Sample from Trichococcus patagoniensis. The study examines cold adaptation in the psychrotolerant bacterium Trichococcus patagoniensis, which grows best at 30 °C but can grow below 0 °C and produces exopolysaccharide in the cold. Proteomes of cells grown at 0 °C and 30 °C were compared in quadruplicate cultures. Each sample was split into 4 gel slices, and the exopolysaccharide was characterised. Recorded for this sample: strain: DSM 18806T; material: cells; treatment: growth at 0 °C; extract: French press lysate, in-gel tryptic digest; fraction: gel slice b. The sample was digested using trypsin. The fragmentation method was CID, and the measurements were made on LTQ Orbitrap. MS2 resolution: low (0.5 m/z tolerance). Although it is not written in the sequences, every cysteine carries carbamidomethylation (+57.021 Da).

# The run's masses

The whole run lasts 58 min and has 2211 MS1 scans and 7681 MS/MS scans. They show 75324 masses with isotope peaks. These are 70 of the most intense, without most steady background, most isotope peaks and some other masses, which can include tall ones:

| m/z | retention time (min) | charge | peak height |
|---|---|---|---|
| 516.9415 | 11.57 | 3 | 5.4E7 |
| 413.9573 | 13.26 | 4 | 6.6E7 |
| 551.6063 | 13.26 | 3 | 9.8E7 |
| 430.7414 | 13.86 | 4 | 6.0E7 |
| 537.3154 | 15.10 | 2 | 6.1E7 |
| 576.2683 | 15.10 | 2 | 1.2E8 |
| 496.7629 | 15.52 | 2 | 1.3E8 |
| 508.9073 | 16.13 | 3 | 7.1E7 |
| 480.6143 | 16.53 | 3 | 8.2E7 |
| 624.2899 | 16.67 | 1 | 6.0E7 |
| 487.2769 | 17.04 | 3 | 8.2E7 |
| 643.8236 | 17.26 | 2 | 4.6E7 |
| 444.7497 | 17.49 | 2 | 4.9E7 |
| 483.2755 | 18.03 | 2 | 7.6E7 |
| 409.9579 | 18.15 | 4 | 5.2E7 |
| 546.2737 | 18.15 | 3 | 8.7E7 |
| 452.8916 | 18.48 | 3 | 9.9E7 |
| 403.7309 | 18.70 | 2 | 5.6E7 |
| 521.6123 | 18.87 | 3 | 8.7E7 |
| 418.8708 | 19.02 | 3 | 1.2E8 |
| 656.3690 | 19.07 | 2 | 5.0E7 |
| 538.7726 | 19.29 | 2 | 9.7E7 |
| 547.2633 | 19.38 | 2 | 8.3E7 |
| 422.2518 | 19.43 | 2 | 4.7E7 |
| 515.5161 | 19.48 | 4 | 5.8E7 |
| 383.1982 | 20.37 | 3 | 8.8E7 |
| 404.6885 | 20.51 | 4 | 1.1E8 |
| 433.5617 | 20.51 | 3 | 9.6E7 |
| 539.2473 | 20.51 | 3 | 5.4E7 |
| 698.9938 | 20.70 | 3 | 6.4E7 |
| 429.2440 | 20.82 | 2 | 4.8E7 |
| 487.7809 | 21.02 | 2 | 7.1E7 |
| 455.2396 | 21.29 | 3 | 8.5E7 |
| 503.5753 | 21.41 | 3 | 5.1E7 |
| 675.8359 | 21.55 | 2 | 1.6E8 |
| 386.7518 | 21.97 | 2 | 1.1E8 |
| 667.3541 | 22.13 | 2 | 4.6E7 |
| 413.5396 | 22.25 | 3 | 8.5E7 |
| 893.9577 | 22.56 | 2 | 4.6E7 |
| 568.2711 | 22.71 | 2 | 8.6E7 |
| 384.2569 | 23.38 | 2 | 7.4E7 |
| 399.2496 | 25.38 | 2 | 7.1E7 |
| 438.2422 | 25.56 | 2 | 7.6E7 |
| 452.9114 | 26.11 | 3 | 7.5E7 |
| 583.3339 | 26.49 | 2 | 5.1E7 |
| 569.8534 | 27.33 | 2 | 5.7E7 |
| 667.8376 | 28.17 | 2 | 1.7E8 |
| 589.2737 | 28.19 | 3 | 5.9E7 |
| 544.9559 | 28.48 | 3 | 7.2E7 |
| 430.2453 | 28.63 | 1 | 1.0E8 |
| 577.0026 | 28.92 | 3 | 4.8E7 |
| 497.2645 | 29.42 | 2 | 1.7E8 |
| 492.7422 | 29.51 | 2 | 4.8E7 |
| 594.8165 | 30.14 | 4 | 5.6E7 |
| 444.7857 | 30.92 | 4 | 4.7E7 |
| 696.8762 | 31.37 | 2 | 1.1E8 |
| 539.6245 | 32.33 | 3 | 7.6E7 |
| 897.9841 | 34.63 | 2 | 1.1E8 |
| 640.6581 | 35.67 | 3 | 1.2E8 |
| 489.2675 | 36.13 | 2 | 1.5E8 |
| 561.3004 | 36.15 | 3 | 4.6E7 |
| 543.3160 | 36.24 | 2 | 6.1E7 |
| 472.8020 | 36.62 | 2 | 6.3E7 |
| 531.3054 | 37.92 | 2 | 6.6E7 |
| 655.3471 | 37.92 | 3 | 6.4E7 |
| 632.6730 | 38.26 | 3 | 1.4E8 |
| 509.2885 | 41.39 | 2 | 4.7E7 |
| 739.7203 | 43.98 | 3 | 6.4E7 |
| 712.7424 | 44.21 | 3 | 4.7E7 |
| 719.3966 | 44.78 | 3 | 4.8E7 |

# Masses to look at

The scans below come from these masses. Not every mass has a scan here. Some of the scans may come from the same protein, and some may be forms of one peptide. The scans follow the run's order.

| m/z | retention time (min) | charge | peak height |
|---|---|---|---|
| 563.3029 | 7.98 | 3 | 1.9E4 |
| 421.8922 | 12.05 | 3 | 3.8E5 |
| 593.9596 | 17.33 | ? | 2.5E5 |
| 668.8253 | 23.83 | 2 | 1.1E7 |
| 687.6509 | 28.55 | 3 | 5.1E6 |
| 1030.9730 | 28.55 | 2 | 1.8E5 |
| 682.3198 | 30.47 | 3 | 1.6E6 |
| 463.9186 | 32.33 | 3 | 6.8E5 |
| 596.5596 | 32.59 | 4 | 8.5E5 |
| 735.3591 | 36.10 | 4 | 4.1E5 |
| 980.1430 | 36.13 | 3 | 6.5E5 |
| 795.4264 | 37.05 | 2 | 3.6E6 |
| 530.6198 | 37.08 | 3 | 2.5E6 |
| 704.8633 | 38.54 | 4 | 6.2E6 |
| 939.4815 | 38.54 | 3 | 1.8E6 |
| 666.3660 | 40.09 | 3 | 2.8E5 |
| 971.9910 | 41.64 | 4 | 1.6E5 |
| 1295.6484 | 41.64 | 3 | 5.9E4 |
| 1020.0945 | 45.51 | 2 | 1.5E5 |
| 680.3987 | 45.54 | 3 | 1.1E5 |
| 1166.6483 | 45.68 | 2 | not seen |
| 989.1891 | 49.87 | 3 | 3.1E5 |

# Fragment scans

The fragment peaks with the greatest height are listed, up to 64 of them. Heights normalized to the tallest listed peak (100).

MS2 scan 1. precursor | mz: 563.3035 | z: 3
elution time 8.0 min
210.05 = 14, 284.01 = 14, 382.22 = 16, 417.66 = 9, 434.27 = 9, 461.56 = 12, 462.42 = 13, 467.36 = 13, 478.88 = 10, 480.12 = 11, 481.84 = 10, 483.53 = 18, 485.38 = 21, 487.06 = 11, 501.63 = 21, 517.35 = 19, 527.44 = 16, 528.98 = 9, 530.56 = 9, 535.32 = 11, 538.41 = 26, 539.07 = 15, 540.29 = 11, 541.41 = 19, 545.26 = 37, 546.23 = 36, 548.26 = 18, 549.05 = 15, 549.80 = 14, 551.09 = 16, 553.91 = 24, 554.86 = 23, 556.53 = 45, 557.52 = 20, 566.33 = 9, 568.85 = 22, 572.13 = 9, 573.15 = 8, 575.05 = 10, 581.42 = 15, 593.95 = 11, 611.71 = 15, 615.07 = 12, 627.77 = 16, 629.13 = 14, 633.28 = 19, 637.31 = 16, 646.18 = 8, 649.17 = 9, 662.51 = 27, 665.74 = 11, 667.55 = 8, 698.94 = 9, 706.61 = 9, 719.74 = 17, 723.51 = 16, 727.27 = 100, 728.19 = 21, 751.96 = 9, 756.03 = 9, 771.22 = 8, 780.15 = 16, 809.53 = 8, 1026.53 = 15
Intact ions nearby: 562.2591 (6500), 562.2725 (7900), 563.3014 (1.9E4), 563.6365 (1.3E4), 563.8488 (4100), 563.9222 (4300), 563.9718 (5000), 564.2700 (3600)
Ion assignments: no ion series assigned
Proposed peptide: unknown

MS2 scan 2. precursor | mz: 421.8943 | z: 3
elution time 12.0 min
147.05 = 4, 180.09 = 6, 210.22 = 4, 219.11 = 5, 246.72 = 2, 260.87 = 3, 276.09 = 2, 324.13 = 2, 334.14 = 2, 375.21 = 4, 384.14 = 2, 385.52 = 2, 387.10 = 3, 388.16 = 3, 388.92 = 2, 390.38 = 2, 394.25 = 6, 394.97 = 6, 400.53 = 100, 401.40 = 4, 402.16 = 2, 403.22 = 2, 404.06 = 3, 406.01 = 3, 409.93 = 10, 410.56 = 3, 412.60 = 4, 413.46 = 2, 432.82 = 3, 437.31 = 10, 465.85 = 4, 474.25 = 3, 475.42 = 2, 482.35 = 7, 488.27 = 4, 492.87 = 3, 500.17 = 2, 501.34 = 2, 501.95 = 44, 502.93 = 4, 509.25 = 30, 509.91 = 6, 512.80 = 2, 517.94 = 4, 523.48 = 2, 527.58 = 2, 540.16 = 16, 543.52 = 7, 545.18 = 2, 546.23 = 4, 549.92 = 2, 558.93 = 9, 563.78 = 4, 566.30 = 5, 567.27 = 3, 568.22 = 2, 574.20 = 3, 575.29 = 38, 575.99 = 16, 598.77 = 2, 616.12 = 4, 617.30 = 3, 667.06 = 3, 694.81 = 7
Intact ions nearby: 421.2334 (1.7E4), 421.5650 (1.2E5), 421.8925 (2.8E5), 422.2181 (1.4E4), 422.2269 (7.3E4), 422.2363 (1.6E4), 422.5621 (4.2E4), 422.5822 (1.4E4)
Ion assignments: 147.05 -> y1 +K | 375.21 -> y3 +VE | 488.27 -> y4 +L | 509.25 -> y9^2+ | 558.93 -> y10^2+ +V | 334.14 -> b3 +M(ox)VS
Proposed peptide: M(ox)VSANKELVEK, probability 99%

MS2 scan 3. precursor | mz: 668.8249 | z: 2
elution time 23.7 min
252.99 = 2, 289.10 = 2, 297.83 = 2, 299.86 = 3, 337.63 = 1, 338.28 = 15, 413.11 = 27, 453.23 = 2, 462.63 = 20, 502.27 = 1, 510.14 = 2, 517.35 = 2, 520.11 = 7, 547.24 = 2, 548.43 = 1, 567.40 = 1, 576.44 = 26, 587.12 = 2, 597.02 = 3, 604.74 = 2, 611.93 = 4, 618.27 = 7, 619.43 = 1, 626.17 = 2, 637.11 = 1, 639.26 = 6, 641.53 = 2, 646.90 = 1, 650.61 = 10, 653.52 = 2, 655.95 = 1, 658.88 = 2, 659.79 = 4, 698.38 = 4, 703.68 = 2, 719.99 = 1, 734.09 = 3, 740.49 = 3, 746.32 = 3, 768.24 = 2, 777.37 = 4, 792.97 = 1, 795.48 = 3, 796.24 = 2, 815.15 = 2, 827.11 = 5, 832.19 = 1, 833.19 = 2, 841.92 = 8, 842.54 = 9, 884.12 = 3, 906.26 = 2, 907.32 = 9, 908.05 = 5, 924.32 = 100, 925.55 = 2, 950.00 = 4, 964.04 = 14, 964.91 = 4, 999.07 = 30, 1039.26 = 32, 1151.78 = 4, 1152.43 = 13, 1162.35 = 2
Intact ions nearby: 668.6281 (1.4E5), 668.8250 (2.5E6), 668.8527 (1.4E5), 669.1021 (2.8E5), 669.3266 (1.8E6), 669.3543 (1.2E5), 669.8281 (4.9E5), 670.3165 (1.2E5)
Ion assignments: 338.28 -> y2 +YR | 639.26 -> y5 +GED | 827.11 -> y7 +ST | 924.32 -> y8 +P | 462.63 -> y8^2+ | 1039.26 -> y9 +D | 520.11 -> y9^2+ | 1152.43 -> y10 +L | 576.44 -> y10^2+ | 413.11 -> b4 | 698.38 -> b7 +PST | 999.07 -> b10 +GED | 1162.35 -> b11 +Y | 906.26 -> y8-H2O | 907.32 -> y8-NH3 | 659.79 -> precursor-H2O^2+
Proposed peptide: LALDPSTGEDYR, probability 99%

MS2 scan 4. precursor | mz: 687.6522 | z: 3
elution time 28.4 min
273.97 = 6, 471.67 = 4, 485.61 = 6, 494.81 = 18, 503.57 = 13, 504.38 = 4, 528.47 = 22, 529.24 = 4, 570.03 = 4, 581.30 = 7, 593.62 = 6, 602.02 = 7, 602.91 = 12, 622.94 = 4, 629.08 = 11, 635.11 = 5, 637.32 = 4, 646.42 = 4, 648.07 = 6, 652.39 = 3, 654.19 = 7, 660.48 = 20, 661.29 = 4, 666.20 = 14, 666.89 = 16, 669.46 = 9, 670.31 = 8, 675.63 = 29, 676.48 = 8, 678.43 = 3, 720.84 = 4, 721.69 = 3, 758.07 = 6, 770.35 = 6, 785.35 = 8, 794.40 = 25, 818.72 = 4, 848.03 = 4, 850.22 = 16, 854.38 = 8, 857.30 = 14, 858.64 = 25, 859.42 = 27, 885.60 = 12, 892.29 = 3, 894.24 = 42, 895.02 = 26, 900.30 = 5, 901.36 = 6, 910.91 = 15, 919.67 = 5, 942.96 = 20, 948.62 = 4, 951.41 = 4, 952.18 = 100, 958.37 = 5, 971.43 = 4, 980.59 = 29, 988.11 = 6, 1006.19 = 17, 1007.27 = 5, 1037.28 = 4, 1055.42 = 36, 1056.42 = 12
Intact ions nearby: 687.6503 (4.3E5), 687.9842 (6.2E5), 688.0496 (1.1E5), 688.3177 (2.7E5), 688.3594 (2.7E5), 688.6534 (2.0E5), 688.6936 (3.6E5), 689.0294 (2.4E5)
Ion assignments: 770.35 -> y6 | 857.30 -> y7 +S | 958.37 -> y8 +T | 1055.42 -> y9 +P | 528.47 -> y9^2+ | 720.84 -> y12^2+ +HTM(ox) | 794.40 -> y13^2+ +M(ox) | 858.64 -> y14^2+ +E | 894.24 -> y15^2+ +A | 952.18 -> y16^2+ +D | 980.59 -> y17^2+ +G | 273.97 -> b3 +TGD | 758.07 -> b7 | 1006.19 -> b9 +TM(ox) | 503.57 -> b9^2+ | 602.91 -> b11^2+ +PT | 901.36 -> b16^2+ | 942.96 -> y16-H2O^2+ | 494.81 -> b9-H2O^2+ | 850.22 -> y14-NH3^2+ or y14-H2O^2+ | 1007.27 -> b9 13C | 1056.42 -> y9 13C
Proposed peptide: TGDAEM(ox)HTM(ox)PTSTVFYLK, probability 99%

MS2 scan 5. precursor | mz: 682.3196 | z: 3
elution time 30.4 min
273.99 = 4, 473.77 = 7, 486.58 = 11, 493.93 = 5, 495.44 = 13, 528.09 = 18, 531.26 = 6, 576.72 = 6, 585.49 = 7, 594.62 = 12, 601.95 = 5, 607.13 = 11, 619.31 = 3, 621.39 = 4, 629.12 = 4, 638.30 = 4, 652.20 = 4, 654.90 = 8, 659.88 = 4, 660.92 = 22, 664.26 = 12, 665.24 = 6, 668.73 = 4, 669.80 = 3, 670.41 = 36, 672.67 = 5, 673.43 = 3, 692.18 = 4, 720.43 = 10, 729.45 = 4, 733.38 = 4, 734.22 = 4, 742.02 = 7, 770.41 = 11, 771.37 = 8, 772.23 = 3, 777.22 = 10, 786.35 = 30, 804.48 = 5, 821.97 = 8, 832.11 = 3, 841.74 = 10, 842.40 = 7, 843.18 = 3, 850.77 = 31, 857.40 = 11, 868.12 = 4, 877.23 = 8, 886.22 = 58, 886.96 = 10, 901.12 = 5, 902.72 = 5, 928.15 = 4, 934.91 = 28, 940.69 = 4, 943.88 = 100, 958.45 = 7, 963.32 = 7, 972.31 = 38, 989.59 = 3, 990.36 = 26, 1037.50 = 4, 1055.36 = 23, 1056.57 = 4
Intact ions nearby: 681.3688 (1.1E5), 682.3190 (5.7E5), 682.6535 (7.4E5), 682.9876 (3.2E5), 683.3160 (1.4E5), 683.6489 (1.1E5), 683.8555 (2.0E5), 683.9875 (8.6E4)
Relative to scan 4, this peptide measures about 16.00 Da lighter. Recurring here: that scan's b3, y6, y7, y8, y9 and y9^2+. Shifted by that mass, divided by the ion's charge: scan 4's b9 to 990.36, b9^2+ to 495.44, b11^2+ to 594.62, y13^2+ to 786.35, y14^2+ to 850.77.
Ion assignments: 770.41 -> y6 | 857.40 -> y7 +S | 958.45 -> y8 +T | 1055.36 -> y9 +P | 528.09 -> y9^2+ | 601.95 -> y10^2+ +M(ox) | 786.35 -> y13^2+ +MHT | 850.77 -> y14^2+ +E | 886.22 -> y15^2+ +A | 943.88 -> y16^2+ +D | 972.31 -> y17^2+ +G | 273.99 -> b3 +TGD | 990.36 -> b9 | 495.44 -> b9^2+ | 594.62 -> b11^2+ +PT | 638.30 -> b12^2+ +S | 934.91 -> y16-H2O^2+ | 486.58 -> b9-H2O^2+
Proposed peptide: TGDAEMHTM(ox)PTSTVFYLK, probability 90% or TGDAEM(ox)HTMPTSTVFYLK, probability 5%
Same sequence; the site is what is uncertain.

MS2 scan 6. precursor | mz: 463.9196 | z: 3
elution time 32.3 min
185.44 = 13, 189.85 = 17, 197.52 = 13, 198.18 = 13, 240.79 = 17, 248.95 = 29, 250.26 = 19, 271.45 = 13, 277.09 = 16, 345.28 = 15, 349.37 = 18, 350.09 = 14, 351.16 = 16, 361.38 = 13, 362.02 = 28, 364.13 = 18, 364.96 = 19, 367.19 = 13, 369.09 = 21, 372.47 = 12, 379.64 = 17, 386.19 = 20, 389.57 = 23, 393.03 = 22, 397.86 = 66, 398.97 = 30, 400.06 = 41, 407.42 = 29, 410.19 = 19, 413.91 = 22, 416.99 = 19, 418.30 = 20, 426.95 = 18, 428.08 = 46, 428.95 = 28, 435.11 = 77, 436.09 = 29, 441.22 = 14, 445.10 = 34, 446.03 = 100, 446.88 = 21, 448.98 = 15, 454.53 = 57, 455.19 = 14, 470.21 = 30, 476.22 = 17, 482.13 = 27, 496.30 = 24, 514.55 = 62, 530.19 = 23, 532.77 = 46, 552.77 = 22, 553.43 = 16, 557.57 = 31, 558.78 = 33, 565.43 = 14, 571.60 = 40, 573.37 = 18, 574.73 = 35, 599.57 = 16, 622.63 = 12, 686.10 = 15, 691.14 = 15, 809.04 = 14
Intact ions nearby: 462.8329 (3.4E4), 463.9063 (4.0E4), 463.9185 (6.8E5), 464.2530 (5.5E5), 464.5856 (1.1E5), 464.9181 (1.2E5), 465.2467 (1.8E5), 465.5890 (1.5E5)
Ion assignments: no ion series assigned
Proposed peptide: no reliable match

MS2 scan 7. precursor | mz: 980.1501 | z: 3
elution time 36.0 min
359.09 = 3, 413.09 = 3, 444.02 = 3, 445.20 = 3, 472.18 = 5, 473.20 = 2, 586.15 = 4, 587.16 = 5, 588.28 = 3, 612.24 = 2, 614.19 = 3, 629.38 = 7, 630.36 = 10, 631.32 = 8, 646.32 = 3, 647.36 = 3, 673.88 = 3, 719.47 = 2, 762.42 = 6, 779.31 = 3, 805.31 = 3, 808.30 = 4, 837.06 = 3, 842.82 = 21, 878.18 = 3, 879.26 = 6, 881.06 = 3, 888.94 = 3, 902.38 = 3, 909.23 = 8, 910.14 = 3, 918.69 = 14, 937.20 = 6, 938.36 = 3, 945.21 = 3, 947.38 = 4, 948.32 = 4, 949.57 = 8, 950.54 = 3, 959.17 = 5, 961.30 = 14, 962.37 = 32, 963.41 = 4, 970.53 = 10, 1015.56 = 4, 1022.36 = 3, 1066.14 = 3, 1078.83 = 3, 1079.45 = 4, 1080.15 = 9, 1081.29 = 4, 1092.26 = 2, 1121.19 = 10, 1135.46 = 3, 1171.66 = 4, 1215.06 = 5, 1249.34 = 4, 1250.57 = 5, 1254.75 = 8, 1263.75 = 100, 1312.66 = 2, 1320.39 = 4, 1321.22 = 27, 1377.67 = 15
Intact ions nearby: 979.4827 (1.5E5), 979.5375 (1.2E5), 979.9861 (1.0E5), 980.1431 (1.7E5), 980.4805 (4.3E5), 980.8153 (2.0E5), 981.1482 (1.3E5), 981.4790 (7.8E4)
Relative to scan 3, this peptide measures about 1601.79 Da heavier. Recurring here: that scan's b4. Shifted by that mass, divided by the ion's charge: scan 3's y8^2+ to 1263.75 (y23^2+ here), y9^2+ to 1321.22 (y24^2+ here), y10^2+ to 1377.67 (y25^2+ here).
Ion assignments: 808.30 -> y7 | 909.23 -> y8 +T | 1135.46 -> y10 +LL | 1250.57 -> y11 +D | 888.94 -> y16^2+ | 970.53 -> y17^2+ +Y | 1121.19 -> y20^2+ +GED | 1171.66 -> y21^2+ +T | 1215.06 -> y22^2+ +S | 1263.75 -> y23^2+ +P | 842.82 -> y23^3+ | 1321.22 -> y24^2+ +D | 1377.67 -> y25^2+ +L | 413.09 -> b4 | 902.38 -> b17^2+ | 959.17 -> b18^2+ +L | 1015.56 -> b19^2+ +L | 1066.14 -> b20^2+ +T | 1254.75 -> y23-H2O^2+ | 910.14 -> y8 13C
Proposed peptide: LALDPSTGEDYRAQNGDLLTFNAEEAK, probability 99%

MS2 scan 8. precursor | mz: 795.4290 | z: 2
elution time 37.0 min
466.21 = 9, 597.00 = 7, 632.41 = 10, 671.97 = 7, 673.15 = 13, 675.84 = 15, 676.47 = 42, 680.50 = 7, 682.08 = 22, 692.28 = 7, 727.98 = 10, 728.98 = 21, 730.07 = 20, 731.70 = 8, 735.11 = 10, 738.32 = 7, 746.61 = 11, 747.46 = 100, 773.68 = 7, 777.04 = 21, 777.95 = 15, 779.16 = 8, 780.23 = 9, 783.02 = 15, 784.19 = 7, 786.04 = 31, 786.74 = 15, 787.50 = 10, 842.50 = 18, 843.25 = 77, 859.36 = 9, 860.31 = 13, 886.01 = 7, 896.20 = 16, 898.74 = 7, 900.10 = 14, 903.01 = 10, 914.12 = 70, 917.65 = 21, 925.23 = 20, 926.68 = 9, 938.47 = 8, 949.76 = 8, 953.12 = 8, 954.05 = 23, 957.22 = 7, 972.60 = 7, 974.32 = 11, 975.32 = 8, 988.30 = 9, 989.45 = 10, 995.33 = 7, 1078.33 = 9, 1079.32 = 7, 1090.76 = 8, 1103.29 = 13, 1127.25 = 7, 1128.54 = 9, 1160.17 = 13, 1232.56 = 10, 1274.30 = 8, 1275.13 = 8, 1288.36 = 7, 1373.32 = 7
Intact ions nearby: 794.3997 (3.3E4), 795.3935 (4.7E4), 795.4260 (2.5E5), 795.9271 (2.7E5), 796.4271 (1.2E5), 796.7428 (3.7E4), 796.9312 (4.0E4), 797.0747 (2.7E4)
Ion assignments: 466.21 -> y3 +YQR | 676.47 -> y5 +PL | 747.46 -> y6 +A | 860.31 -> y7 +I | 988.30 -> y9 +AG | 1103.29 -> y10 +D | 1232.56 -> y11 +E | 673.15 -> b6 | 843.25 -> b8 +GI | 914.12 -> b9 +A | 896.20 -> b9-H2O | 786.04 -> precursor-H2O^2+
Proposed peptide: ILMEDAGIAPLYQR, probability 99%

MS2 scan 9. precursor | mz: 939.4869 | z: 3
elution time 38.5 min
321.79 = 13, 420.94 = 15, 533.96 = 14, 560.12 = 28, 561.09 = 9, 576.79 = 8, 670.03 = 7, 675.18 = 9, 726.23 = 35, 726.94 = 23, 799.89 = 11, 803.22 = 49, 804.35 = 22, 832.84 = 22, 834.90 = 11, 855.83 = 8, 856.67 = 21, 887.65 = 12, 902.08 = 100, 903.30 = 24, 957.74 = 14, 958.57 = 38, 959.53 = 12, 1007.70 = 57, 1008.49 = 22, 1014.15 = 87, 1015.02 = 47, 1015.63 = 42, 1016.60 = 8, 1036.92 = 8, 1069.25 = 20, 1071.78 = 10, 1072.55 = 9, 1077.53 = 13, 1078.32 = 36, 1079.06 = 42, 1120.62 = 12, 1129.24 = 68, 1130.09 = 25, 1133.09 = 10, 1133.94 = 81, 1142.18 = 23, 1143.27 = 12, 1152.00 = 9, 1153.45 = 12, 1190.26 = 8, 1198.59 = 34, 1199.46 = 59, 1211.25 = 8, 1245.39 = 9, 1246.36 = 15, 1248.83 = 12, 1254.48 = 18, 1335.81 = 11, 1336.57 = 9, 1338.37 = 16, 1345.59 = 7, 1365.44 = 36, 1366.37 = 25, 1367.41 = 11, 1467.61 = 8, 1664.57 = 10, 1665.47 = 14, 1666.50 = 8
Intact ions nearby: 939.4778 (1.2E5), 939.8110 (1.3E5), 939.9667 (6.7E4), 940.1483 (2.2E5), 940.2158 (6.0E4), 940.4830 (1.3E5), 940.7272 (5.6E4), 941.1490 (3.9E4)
Ion assignments: 560.12 -> y4 | 675.18 -> y5 +D | 803.22 -> y7 +GA | 902.08 -> y8 +V | 1015.63 -> y9 +L | 576.79 -> y10^2+ +H | 1338.37 -> y12 +GE | 670.03 -> y12^2+ | 726.23 -> y13^2+ +L | 1014.15 -> y18^2+ | 1078.32 -> y19^2+ +K | 1142.18 -> y20^2+ +Q | 1198.59 -> y21^2+ +L | 321.79 -> b3 +SYA | 420.94 -> b4 +V | 533.96 -> b5 +L | 1664.57 -> b15 | 832.84 -> b15^2+ | 957.74 -> b17^2+ +HL | 1007.70 -> b18^2+ +V | 1071.78 -> b20^2+ +GA | 1129.24 -> b21^2+ +D | 1254.48 -> b23^2+ +YS | 1335.81 -> b24^2+ +Y | 1133.09 -> y20-H2O^2+ | 1190.26 -> y21-NH3^2+ | 1245.39 -> b23-NH3^2+ or b23-H2O^2+ | 1365.44 -> b12 or y24^2+ | 561.09 -> y4 13C | 804.35 -> y7 13C | 1016.60 -> y9 13C
Proposed peptide: SYAVLQKPYVTDLGEHLVGADYSYK, probability 99%

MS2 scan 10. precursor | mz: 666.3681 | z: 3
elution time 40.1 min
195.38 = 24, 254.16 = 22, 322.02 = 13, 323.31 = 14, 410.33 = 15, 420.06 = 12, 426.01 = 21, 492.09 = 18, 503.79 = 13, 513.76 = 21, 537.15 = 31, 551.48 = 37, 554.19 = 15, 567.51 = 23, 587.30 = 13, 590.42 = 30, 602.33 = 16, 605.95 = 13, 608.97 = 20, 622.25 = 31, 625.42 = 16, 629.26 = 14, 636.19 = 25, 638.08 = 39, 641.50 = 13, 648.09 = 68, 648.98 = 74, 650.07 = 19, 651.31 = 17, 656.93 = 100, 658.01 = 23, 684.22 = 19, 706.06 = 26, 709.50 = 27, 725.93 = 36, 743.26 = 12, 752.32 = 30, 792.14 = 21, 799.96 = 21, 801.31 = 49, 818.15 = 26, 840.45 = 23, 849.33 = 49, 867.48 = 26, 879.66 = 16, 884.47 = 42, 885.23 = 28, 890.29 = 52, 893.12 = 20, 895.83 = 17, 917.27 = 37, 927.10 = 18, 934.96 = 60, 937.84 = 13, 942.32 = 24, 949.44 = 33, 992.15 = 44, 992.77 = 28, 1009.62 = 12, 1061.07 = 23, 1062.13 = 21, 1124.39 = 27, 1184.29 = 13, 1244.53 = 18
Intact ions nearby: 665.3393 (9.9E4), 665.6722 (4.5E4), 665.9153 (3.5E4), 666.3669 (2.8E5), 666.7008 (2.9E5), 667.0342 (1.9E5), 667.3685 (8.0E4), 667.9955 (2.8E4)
Ion assignments: no ion series assigned
Proposed peptide: unidentified

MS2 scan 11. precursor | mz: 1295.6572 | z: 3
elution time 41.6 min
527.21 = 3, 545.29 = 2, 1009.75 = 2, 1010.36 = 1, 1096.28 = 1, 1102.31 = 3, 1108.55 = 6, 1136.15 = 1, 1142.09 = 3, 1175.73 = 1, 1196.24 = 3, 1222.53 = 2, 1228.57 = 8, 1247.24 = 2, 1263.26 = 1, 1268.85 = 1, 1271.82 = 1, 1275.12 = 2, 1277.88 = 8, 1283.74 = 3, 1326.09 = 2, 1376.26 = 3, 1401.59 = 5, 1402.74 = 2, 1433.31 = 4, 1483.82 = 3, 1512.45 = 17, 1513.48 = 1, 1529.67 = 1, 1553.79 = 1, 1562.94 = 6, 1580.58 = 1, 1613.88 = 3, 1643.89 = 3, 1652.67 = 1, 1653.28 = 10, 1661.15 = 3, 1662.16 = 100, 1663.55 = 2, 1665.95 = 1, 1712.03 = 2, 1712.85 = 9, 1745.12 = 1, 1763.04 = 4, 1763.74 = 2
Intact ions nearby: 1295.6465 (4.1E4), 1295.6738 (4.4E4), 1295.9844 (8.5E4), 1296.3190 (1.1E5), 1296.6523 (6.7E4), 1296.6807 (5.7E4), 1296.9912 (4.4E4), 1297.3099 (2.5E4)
Ion assignments: 1401.59 -> y13 | 1196.24 -> y23^2+ | 1376.26 -> y27^2+ | 1433.31 -> y28^2+ +N | 1483.82 -> y29^2+ +T | 1512.45 -> y30^2+ +G | 1562.94 -> y31^2+ +T | 1662.16 -> y33^2+ +PT | 1712.85 -> y34^2+ +T | 1142.09 -> y34^3+ | 1763.04 -> y35^2+ +T | 1228.57 -> y37^3+ +GT | 1653.28 -> y33-NH3^2+ or y33-H2O^2+ | 1402.74 -> y13 13C
Proposed peptide: TTGTTTPTTGTNTGTTGTTITGAFIKPASGYISSPFGYR, probability 90%

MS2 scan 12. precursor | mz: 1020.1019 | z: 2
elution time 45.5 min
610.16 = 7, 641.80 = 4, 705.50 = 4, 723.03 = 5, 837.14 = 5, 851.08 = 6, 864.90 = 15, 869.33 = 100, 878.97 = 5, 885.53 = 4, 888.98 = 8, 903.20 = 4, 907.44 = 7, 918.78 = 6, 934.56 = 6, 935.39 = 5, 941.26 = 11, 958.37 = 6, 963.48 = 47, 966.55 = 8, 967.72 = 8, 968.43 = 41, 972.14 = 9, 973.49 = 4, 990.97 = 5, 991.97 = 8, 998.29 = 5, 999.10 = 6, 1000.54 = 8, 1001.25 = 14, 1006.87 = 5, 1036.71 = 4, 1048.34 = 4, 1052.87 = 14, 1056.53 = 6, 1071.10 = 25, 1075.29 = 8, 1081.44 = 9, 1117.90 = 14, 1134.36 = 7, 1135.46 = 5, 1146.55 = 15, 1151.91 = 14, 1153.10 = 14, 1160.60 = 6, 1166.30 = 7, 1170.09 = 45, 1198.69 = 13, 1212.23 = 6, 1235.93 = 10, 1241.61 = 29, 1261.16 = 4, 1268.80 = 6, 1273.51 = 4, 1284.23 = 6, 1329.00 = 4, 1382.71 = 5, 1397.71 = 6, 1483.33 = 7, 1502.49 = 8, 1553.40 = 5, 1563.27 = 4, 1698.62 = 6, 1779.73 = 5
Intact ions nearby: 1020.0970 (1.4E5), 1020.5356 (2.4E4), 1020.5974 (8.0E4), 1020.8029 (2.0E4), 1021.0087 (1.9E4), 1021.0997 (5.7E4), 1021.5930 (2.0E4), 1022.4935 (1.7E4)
Ion assignments: 869.33 -> y8 | 968.43 -> y9 +V | 1081.44 -> y10 +I | 1382.71 -> y13 +SDV | 958.37 -> b9 | 1071.10 -> b10 +I | 1779.73 -> b17 | 941.26 -> b9-NH3
Proposed peptide: TLNNLTSDVIVPGQTLLLK, probability 90%

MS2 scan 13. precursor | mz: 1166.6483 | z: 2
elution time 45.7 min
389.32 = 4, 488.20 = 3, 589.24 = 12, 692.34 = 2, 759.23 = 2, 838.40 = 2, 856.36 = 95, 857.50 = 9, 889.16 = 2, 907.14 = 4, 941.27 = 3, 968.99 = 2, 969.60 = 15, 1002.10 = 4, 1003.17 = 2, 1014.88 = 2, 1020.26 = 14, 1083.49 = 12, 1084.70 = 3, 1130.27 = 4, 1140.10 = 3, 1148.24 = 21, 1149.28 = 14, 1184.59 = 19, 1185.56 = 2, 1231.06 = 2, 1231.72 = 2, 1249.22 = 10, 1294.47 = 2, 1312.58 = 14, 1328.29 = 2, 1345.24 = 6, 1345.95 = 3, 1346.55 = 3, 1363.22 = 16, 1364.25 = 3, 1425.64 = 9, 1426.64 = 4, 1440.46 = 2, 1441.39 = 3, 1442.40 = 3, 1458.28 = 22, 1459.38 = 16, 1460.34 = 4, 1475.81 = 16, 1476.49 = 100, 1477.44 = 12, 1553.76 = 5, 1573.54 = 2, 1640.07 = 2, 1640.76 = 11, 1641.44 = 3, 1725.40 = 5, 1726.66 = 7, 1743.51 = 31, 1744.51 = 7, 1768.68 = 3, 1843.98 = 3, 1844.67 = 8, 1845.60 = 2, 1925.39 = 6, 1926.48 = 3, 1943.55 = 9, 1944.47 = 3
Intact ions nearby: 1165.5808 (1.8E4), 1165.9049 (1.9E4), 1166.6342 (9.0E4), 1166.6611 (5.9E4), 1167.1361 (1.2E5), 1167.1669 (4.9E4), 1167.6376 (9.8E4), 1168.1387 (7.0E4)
Ion assignments: 488.20 -> y4 | 589.24 -> y5 +T | 759.23 -> y7 +GL | 856.36 -> y8 +P | 969.60 -> y9 +L | 1083.49 -> y10 +N | 1184.59 -> y11 +T | 1312.58 -> y12 +Q | 1425.64 -> y13 +L | 1553.76 -> y14 +Q | 1640.76 -> y15 +S | 1768.68 -> y16 +Q | 941.27 -> y17^2+ +L | 1014.88 -> y18^2+ +F | 692.34 -> b6 | 907.14 -> b8 +SQ | 1020.26 -> b9 +L | 1148.24 -> b10 +Q | 1249.22 -> b11 +T | 1363.22 -> b12 +N | 1476.49 -> b13 +L | 1573.54 -> b14 +P | 1743.51 -> b16 +GL | 1844.67 -> b17 +T | 1943.55 -> b18 +V | 838.40 -> y8-H2O | 1294.47 -> y12-H2O | 889.16 -> b8-H2O | 1002.10 -> b9-H2O | 1130.27 -> b10-H2O | 1346.55 -> b12-NH3 | 1726.66 -> b16-NH3 | 857.50 -> y8 13C | 1149.28 -> b10 13C | 1185.56 -> y11 13C | 1364.25 -> b12 13C | 1426.64 -> y13 13C | 1477.44 -> b13 13C | 1744.51 -> b16 13C | 1845.60 -> b17 13C | 1944.47 -> b18 13C
Proposed peptide: SSEFLQSQLQTNLPGLTVTLR, probability 90%

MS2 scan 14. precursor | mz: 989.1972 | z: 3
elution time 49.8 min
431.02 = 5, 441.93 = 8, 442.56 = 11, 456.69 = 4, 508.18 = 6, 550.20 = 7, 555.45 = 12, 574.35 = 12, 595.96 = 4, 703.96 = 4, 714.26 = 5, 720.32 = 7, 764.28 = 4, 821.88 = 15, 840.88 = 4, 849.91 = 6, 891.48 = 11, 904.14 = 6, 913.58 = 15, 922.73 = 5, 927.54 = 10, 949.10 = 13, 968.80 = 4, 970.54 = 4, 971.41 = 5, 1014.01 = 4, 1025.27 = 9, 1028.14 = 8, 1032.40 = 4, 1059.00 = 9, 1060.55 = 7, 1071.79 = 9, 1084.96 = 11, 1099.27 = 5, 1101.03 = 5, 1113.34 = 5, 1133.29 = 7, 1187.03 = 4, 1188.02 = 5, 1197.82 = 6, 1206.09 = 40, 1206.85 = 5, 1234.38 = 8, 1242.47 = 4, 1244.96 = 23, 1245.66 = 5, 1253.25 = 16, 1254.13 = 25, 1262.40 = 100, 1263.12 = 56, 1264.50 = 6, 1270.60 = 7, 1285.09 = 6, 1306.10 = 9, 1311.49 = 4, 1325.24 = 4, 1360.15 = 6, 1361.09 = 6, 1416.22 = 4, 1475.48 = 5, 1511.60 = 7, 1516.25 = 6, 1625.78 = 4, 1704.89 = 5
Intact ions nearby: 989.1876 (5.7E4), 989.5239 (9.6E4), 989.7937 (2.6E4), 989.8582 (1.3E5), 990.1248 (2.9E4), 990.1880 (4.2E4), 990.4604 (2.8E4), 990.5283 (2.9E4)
Ion assignments: no ion series assigned
Proposed peptide: no peptide assigned

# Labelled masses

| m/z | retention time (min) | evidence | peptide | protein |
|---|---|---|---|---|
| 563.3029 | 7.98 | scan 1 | no label | - |
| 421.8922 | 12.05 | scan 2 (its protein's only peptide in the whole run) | M(ox)VSANKELVEK | Peptidoglycan hydrolase CwlO-like protein (A0A2T5IPG4) (rests on one peptide) |
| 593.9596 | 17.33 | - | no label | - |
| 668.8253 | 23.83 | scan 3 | LALDPSTGEDYR | Oligopeptide transport system substrate-binding protein (A0A2T5IKW5) |
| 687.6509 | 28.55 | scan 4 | TGDAEM(ox)HTM(ox)PTSTVFYLK | Oligopeptide transport system substrate-binding protein (A0A2T5IKW5) |
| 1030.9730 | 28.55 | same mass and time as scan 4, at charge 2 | TGDAEM(ox)HTM(ox)PTSTVFYLK | Oligopeptide transport system substrate-binding protein (A0A2T5IKW5) |
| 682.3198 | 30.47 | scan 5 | TGDAEMHTM(ox)PTSTVFYLK (site uncertain) | Oligopeptide transport system substrate-binding protein (A0A2T5IKW5) |
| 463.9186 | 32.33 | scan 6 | no label | - |
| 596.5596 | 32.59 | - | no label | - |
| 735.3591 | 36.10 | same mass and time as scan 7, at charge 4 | LALDPSTGEDYRAQNGDLLTFNAEEAK | Oligopeptide transport system substrate-binding protein (A0A2T5IKW5) |
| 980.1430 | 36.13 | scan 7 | LALDPSTGEDYRAQNGDLLTFNAEEAK | Oligopeptide transport system substrate-binding protein (A0A2T5IKW5) |
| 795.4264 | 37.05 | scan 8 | ILMEDAGIAPLYQR | Oligopeptide transport system substrate-binding protein (A0A2T5IKW5) |
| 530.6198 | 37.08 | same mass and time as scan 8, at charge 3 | ILMEDAGIAPLYQR | Oligopeptide transport system substrate-binding protein (A0A2T5IKW5) |
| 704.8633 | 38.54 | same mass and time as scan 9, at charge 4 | SYAVLQKPYVTDLGEHLVGADYSYK | Oligopeptide transport system substrate-binding protein (A0A2T5IKW5) |
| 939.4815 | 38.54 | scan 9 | SYAVLQKPYVTDLGEHLVGADYSYK | Oligopeptide transport system substrate-binding protein (A0A2T5IKW5) |
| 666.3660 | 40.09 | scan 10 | no label | - |
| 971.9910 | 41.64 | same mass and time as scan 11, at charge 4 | TTGTTTPTTGTNTGTTGTTITGAFIKPASGYISSPFGYR | Peptidoglycan hydrolase (A0A2T5IKN3) |
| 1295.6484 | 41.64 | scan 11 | TTGTTTPTTGTNTGTTGTTITGAFIKPASGYISSPFGYR | Peptidoglycan hydrolase (A0A2T5IKN3) |
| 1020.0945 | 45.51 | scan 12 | TLNNLTSDVIVPGQTLLLK | Peptidoglycan hydrolase (A0A2T5IKN3) |
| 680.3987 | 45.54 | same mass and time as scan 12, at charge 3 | TLNNLTSDVIVPGQTLLLK | Peptidoglycan hydrolase (A0A2T5IKN3) |
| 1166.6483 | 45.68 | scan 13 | SSEFLQSQLQTNLPGLTVTLR | Oligopeptide transport system substrate-binding protein (A0A2T5IKW5) |
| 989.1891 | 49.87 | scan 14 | no label | - |

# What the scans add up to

- Scans 3, 4, 5, 7, 8, 9 and 13: 6 peptides of Oligopeptide transport system substrate-binding protein (C8U37_10833, A0A2T5IKW5). These scans cover residues 288-305, 353-379, 409-429 and 509-547 of its 558 residues.
- Scans 11 and 12: 2 peptides of Peptidoglycan hydrolase (C8U37_109147, A0A2T5IKN3). These scans cover residues 484-522 and 744-762 of its 1036 residues.